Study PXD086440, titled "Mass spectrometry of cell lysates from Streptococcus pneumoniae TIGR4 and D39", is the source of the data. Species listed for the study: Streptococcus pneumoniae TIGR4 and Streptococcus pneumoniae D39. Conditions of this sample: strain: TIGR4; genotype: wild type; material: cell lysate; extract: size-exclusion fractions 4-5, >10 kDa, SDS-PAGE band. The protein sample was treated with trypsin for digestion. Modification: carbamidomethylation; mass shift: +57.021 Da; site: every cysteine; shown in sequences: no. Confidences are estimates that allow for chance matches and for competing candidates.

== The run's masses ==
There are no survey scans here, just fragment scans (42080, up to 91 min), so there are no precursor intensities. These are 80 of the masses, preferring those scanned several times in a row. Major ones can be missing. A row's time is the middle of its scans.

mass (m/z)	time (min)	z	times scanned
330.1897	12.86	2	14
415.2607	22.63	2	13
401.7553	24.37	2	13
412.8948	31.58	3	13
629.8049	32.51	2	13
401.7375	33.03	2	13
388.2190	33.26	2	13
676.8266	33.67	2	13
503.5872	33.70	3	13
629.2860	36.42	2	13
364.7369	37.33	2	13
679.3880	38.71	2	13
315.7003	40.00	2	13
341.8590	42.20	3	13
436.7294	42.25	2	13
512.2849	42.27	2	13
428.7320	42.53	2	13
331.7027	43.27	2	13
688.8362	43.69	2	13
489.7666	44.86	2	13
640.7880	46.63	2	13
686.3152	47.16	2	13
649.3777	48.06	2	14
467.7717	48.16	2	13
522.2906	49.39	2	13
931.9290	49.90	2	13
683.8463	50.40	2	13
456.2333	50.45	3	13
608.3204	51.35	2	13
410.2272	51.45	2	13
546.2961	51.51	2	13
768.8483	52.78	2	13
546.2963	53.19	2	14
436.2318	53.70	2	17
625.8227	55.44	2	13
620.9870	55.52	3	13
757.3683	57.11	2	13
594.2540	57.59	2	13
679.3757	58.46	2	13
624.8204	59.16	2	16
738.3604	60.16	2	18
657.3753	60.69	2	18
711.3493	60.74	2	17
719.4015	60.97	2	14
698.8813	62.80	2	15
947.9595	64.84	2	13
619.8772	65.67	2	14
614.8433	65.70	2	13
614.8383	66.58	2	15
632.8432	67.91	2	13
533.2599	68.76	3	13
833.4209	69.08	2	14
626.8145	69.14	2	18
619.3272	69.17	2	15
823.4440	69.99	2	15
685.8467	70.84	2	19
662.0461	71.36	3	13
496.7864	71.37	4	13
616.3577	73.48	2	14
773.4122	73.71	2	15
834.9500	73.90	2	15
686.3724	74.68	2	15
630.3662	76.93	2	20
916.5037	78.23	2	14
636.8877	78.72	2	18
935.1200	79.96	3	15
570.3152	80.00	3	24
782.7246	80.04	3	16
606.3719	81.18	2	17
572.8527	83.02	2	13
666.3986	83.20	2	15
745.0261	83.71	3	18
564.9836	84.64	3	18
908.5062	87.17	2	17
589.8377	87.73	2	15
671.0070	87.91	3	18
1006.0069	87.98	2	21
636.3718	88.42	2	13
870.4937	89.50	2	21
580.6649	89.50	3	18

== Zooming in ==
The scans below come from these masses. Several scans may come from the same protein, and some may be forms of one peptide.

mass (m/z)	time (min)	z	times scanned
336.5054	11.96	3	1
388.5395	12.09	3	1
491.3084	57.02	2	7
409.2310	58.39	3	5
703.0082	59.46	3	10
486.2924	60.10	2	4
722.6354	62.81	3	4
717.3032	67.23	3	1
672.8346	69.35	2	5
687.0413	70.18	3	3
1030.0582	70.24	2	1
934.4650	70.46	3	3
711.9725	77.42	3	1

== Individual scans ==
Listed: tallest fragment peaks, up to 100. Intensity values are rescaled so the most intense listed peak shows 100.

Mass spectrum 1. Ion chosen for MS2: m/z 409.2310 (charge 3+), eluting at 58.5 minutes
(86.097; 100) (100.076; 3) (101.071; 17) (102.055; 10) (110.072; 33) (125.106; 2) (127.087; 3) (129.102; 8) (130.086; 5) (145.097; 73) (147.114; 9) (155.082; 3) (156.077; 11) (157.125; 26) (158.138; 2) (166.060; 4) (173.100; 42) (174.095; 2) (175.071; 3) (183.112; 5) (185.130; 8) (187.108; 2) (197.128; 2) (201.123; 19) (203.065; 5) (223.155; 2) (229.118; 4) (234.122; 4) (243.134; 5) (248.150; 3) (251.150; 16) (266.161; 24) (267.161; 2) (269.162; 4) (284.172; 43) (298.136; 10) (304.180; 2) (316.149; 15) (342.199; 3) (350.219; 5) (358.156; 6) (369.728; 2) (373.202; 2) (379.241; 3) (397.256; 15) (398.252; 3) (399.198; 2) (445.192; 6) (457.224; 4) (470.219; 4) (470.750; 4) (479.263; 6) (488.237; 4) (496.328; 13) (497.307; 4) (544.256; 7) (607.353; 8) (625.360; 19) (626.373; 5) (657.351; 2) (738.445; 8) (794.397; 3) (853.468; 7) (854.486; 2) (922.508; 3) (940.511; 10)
Matched peaks:
147.114  y1
284.172  y2
397.256  y3
496.328  y4
625.360  y5
738.445  y6
369.728  y6++
853.468  y7
940.511  y8
470.750  y8++
373.202  b4
488.237  b5
129.102  y1-H2O
130.086  y1-NH3
266.161  y2-H2O
607.353  y5-H2O
304.180  y5-H2O++
922.508  y8-H2O
155.082  b2-H2O
470.219  b5-H2O
145.097  a2
175.071  int SD-CO
183.112  int LS-H2O
185.130  int AL
201.123  int LS
203.065  int SD
223.155  int IH-CO
229.118  int DI
243.134  int IE
251.150  int IH
316.149  int LSD
342.199  int IEV
350.219  int VIH
445.192  int SDIE
479.263  int EVIH
86.097  immonium L/I
102.055  immonium E
110.072  immonium H
Possible peptides:
1. TALSDIEVIHK (prob. 0.99)
Protein: Valine--tRNA ligase (valS, Q97S45)

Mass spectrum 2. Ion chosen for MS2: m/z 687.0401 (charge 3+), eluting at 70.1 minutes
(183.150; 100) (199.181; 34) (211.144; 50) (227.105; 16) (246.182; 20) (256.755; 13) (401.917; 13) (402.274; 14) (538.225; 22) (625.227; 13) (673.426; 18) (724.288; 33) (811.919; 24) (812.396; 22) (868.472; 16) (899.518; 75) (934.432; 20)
Matched peaks:
246.182  y2
402.274  y4
673.426  y7
899.518  y9
811.919  y16++
199.181  a2
Possible peptides:
1. LIPIVGDEHADPELGTGVVK (prob. 0.90)
Protein: Valine--tRNA ligase (valS, Q97S45)

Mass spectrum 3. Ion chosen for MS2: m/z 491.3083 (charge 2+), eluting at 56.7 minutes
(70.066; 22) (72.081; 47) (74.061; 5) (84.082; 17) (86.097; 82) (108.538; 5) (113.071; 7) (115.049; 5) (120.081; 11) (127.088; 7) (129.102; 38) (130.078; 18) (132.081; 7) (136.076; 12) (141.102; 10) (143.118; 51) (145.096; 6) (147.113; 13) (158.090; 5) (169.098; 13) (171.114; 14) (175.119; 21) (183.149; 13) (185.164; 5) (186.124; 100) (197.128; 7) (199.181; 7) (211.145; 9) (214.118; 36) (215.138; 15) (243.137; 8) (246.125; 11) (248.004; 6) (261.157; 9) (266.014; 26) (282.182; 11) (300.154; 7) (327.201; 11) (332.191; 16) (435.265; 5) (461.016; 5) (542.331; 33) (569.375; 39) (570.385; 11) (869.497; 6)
Matched peaks:
147.113  y1
261.157  y2
332.191  y3
542.331  y5
214.118  b2
327.201  b3
129.102  y1-H2O
186.124  a2
183.149  int LP-CO
211.145  int LP
282.182  int PIA
70.066  immonium P
72.081  immonium V
84.082  immonium K-NH3
86.097  immonium L/I
Possible peptides:
1. NVILPIANK (prob. 0.99)
Protein: Valine--tRNA ligase (valS, Q97S45)

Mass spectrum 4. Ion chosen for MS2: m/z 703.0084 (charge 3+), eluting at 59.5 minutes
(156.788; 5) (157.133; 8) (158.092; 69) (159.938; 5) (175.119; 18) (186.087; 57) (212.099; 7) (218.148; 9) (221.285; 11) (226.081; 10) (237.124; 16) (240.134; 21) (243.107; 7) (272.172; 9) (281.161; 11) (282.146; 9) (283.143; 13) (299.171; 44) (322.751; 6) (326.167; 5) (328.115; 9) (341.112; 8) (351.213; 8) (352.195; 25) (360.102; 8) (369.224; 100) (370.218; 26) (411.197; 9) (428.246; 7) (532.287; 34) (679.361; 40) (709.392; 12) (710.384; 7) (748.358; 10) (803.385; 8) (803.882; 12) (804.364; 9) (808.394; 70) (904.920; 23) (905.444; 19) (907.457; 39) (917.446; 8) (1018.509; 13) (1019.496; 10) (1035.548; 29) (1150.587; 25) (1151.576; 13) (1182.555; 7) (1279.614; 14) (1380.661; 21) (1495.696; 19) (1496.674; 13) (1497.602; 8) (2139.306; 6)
Matched peaks:
175.119  y1
272.172  y2
369.224  y3
532.287  y4
679.361  y5
808.394  y6
907.457  y7
1035.548  y8
1150.587  y9
1279.614  y10
1380.661  y11
1495.696  y12
748.358  y12++
904.920  y15++
186.087  b2
299.171  b3
351.213  y3-H2O
803.385  y13-H2O++
803.882  y13-NH3++
281.161  b3-H2O
282.146  b3-NH3
352.195  b4-H2O
1182.555  b11-H2O
158.092  a2
243.107  int NQ
Possible peptides:
1. NAIANQDTEDKVEFYPPR (prob. 0.90)
2. NAIANQETDDKVEFYPPR (prob. 0.05)
Protein: Valine--tRNA ligase (valS, Q97S45)

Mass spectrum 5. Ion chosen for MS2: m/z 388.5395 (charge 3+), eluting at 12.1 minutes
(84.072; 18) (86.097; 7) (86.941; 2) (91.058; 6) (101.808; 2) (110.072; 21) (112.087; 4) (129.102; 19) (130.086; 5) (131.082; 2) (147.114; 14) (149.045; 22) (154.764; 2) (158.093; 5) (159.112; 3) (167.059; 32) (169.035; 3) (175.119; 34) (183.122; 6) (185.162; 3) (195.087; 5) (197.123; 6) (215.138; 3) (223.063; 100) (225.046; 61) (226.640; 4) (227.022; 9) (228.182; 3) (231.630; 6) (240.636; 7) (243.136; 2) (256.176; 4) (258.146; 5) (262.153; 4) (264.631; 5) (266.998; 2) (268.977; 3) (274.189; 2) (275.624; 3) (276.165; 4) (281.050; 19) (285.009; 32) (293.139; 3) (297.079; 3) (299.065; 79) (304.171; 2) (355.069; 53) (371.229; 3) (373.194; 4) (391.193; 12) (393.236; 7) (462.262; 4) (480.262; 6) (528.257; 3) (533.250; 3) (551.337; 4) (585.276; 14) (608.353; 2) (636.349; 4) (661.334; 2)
Matched peaks:
175.119  y1
391.193  y3
528.257  y4
264.631  y4++
585.276  y5
293.139  y5++
256.176  b2
393.236  b3
197.123  b3++
480.262  b4
240.636  b4++
636.349  b6
158.093  y1-NH3
462.262  b4-H2O
231.630  b4-H2O++
228.182  a2
110.072  immonium H
112.087  immonium R-NH3
Possible peptides:
1. RVHSVGHSER (prob. 0.99)
Protein: Valine--tRNA ligase (valS, Q97S45)

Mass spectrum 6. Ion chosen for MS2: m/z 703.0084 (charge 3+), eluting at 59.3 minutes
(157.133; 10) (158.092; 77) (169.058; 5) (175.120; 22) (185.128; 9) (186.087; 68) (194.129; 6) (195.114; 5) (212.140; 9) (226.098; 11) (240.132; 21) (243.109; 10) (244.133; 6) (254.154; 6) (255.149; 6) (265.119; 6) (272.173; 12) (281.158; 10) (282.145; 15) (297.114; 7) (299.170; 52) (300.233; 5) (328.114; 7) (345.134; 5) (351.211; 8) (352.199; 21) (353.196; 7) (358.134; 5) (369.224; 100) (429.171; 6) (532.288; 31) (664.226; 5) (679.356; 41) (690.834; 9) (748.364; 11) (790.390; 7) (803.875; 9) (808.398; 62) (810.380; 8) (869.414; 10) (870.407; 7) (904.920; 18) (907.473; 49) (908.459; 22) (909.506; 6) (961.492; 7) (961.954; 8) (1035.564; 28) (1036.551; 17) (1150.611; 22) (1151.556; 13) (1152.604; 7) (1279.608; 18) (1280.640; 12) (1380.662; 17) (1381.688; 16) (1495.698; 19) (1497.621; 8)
The same precursor as scan 4 and at about the same time. Shared peaks include that scan's y7, y8, y9, y10, y11, y12, y12++ and y15++.
Matched peaks:
175.120  y1
272.173  y2
369.224  y3
532.288  y4
679.356  y5
808.398  y6
907.473  y7
1035.564  y8
1150.611  y9
1279.608  y10
1380.662  y11
690.834  y11++
1495.698  y12
748.364  y12++
869.414  y14++
904.920  y15++
186.087  b2
299.170  b3
255.149  y2-NH3
790.390  y6-H2O
803.875  y13-NH3++
169.058  b2-NH3
281.158  b3-H2O
282.145  b3-NH3
352.199  b4-H2O
810.380  b8-H2O
158.092  a2
157.133  int AI-CO
185.128  int AI
195.114  int PP
243.109  int NQ
358.134  int NQD
429.171  int ANQD
Possible peptides:
1. NAIANQDTEDKVEFYPPR (prob. 0.95)
Protein: Valine--tRNA ligase (valS, Q97S45)

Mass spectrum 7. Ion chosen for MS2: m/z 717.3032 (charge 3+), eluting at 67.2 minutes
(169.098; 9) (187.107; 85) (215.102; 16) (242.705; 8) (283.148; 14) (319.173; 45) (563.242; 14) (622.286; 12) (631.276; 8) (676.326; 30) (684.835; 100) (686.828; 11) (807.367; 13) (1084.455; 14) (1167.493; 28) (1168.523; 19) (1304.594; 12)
Matched peaks:
319.173  y3
563.242  y5
676.326  y6
807.367  y7
215.102  b2
187.107  a2
Possible peptides:
1. DVEGAFYHM[+15.9949]NYMLEDGSR (prob. 0.90)
Protein: Valine--tRNA ligase (valS, Q97S45)

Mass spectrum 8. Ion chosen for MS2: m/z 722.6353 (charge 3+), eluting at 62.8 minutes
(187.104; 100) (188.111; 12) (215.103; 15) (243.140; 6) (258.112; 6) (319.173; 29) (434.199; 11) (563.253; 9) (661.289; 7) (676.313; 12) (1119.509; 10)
Relative to scan 7, this peptide measures about 16.00 Da heavier. Shared peaks include scan 7's b2, y3 and y6.
Matched peaks:
319.173  y3
434.199  y4
676.313  y6
215.103  b2
Possible peptides:
1. DVEGAFYHM[+15.9949]NYM[+15.9949]LEDGSR (prob. 0.60)
2. something else (prob. 0.40)
Protein: Valine--tRNA ligase (valS, Q97S45), if the peptide is right

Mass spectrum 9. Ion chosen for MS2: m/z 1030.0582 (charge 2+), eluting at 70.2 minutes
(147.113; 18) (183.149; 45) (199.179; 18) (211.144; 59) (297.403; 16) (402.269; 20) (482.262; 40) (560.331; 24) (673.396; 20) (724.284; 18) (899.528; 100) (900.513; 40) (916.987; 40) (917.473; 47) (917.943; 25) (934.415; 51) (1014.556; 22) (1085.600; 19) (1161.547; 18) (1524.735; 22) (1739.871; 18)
Matched peaks:
147.113  y1
402.269  y4
560.331  y6
899.528  y9
1014.556  y10
1085.600  y11
916.987  y18++
199.179  a2
482.262  int PIVGD
Possible peptides:
1. LIPIVGDEHADPELGTGVVK (prob. 0.90)
Protein: Valine--tRNA ligase (valS, Q97S45)

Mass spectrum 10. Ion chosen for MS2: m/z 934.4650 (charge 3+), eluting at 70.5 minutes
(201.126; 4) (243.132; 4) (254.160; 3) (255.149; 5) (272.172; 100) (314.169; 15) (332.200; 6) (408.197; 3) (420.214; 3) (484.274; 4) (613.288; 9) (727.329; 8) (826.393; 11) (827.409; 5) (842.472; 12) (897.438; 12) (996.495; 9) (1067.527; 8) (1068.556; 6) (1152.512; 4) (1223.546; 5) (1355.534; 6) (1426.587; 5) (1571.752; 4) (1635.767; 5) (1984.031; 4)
Matched peaks:
272.172  y2
613.288  y5
727.329  y6
826.393  y7
897.438  y8
996.495  y9
1067.527  y10
314.169  b3
484.274  b5
842.472  b8
1068.556  b10
1635.767  b15
254.160  y2-H2O
255.149  y2-NH3
1571.752  b15-CH4SO
243.132  int LE
Possible peptides:
1. ALEVATTRPETM[+15.9949]FGDVAVAVNPEDPR (prob. 0.90)
Protein: Valine--tRNA ligase (valS, Q97S45)

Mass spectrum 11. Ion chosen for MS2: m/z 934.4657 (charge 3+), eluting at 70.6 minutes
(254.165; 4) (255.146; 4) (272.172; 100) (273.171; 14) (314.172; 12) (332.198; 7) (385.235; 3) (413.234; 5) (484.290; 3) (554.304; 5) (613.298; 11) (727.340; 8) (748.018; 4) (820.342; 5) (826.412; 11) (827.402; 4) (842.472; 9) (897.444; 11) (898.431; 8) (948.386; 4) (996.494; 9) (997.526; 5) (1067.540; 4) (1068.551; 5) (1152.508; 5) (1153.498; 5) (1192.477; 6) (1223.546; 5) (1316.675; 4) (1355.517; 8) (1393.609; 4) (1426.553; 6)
The same precursor as scan 10 and at about the same time. Shared peaks include that scan's b10, y2, y5, y6, y7, y8, y9 and y10.
Matched peaks:
272.172  y2
613.298  y5
727.340  y6
826.412  y7
897.444  y8
996.494  y9
1067.540  y10
314.172  b3
413.234  b4
842.472  b8
1068.551  b10
1316.675  b12
255.146  y2-NH3
Possible peptides:
1. ALEVATTRPETM[+15.9949]FGDVAVAVNPEDPR (prob. 0.90)
Protein: Valine--tRNA ligase (valS, Q97S45)

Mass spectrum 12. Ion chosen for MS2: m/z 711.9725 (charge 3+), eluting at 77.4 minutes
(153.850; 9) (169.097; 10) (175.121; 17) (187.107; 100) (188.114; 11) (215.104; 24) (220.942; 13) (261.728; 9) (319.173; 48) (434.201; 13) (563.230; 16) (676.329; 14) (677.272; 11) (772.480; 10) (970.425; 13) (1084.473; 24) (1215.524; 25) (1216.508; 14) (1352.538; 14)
Compared with scan 7, this peptide measures about 15.99 Da lighter. Recurring here: that scan's b2, y3 and y6.
Matched peaks:
175.121  y1
319.173  y3
434.201  y4
676.329  y6
970.425  y8
1084.473  y9
1215.524  y10
215.104  b2
187.107  a2
Possible peptides:
1. DVEGAFYHMNYMLEDGSR (prob. 0.90)
Protein: Valine--tRNA ligase (valS, Q97S45)

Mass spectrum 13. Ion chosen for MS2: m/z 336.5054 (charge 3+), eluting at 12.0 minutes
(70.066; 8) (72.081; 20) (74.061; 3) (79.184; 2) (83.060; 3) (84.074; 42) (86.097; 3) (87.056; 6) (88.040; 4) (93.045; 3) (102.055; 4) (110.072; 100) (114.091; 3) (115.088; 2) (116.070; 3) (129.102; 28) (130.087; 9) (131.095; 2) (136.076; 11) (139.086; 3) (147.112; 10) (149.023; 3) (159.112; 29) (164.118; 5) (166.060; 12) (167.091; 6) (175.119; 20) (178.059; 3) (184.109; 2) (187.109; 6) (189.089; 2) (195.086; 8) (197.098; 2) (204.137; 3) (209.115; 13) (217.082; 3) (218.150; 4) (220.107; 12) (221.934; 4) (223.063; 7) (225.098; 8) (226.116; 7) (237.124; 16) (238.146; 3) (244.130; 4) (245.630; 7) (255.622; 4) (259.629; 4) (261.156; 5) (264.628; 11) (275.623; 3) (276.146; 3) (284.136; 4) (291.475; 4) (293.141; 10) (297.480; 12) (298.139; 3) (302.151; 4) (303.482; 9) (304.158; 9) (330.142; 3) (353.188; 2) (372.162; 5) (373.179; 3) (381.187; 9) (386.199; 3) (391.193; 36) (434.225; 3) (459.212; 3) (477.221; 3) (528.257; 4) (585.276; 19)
Relative to scan 5, this peptide measures about 156.10 Da lighter. The peaks in common include that scan's y1, y3, y4, y4++, y5 and y5++.
Matched peaks:
175.119  y1
304.158  y2
391.193  y3
528.257  y4
264.628  y4++
585.276  y5
293.141  y5++
303.482  y8+++
373.179  y3-H2O
255.622  y4-H2O++
284.136  y5-H2O++
244.130  int SVG
381.187  int HSVG
72.081  immonium V
102.055  immonium E
110.072  immonium H
Possible peptides:
1. VHSVGHSER (prob. 0.99)
Protein: Valine--tRNA ligase (valS, Q97S45)

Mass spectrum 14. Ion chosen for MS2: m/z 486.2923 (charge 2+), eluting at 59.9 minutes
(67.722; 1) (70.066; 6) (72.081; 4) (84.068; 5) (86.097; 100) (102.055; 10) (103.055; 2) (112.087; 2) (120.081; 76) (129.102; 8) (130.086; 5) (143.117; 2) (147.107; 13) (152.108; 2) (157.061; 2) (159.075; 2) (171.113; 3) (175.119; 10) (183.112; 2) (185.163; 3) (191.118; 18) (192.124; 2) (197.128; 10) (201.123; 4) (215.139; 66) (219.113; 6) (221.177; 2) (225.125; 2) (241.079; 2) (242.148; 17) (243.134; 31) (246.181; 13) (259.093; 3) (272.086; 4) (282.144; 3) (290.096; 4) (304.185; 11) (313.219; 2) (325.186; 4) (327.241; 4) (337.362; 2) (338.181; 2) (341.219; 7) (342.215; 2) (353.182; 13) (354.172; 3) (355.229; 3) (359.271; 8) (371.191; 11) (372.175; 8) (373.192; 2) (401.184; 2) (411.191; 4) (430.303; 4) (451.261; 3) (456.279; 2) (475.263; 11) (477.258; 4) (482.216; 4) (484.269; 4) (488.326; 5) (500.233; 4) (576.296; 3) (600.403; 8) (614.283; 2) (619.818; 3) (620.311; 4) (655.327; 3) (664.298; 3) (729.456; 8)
Matched peaks:
246.181  y2
359.271  y3
430.303  y4
600.403  y6
729.456  y7
243.134  b2
372.175  b3
129.102  y1-H2O
130.086  y1-NH3
225.125  b2-H2O
354.172  b3-H2O
215.139  a2
143.117  int IG-CO
171.113  int IG
241.079  int EE-H2O
242.148  int IGA
259.093  int EE
341.219  int GALV
371.191  int EIGA
72.081  immonium V
86.097  immonium L/I
102.055  immonium E
Possible peptides:
1. LEEIGALVK (prob. 0.99)
Protein: Valine--tRNA ligase (valS, Q97S45)

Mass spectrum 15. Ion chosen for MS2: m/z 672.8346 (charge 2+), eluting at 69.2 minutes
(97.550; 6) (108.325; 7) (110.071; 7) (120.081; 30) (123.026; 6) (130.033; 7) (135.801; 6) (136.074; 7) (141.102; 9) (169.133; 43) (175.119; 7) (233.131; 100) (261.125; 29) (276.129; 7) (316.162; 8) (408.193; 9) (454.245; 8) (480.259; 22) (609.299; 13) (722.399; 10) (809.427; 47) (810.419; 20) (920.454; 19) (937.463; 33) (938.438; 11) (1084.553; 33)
Matched peaks:
175.119  y1
480.259  y4
609.299  y5
809.427  y7
937.463  y8
1084.553  y9
261.125  b2
408.193  b3
316.162  y3-NH3
920.454  y8-NH3
233.131  a2
120.081  immonium F
Possible peptides:
1. M[+15.9949]IFQSLEFTGR (prob. 0.99)
Protein: Valine--tRNA ligase (valS, Q97S45)

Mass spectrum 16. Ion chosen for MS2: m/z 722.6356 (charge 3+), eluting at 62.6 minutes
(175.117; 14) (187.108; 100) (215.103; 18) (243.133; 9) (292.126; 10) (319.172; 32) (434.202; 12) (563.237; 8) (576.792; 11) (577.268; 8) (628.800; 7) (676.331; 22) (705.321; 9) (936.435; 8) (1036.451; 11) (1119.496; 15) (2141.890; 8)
Relative to scan 7, the neutral mass is about 16.00 Da heavier. Shared peaks include that scan's b2, y3, y5 and y6.
Matched peaks:
175.117  y1
319.172  y3
434.202  y4
563.237  y5
676.331  y6
215.103  b2
187.108  a2
243.133  int LE
Possible peptides:
1. DVEGAFYHM[+15.9949]NYM[+15.9949]LEDGSR (prob. 0.90)
Protein: Valine--tRNA ligase (valS, Q97S45)

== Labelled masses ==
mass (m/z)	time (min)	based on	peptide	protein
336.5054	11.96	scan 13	VHSVGHSER	valS
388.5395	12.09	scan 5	RVHSVGHSER	valS
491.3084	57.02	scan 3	NVILPIANK	valS
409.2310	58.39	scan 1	TALSDIEVIHK	valS
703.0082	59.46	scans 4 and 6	NAIANQDTEDKVEFYPPR	valS
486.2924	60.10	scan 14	LEEIGALVK	valS
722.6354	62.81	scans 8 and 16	DVEGAFYHM[+15.9949]NYM[+15.9949]LEDGSR	valS
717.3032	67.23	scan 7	DVEGAFYHM[+15.9949]NYMLEDGSR	valS
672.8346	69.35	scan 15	M[+15.9949]IFQSLEFTGR	valS
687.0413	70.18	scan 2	LIPIVGDEHADPELGTGVVK	valS
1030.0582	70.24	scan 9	LIPIVGDEHADPELGTGVVK	valS
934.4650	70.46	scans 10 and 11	ALEVATTRPETM[+15.9949]FGDVAVAVNPEDPR	valS
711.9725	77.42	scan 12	DVEGAFYHMNYMLEDGSR	valS

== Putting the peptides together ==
- Scans 1, 2, 3, 4, 5, 6, 7, 9, 10, 11, 12, 13, 14, 15 and 16: 10 peptides of Valine--tRNA ligase (valS, Q97S45). These scans cover residues 184-238, 246-274, 327-335, 339-348, 371-388 and 491-501 of its 883 residues. Scan 8 may belong here too.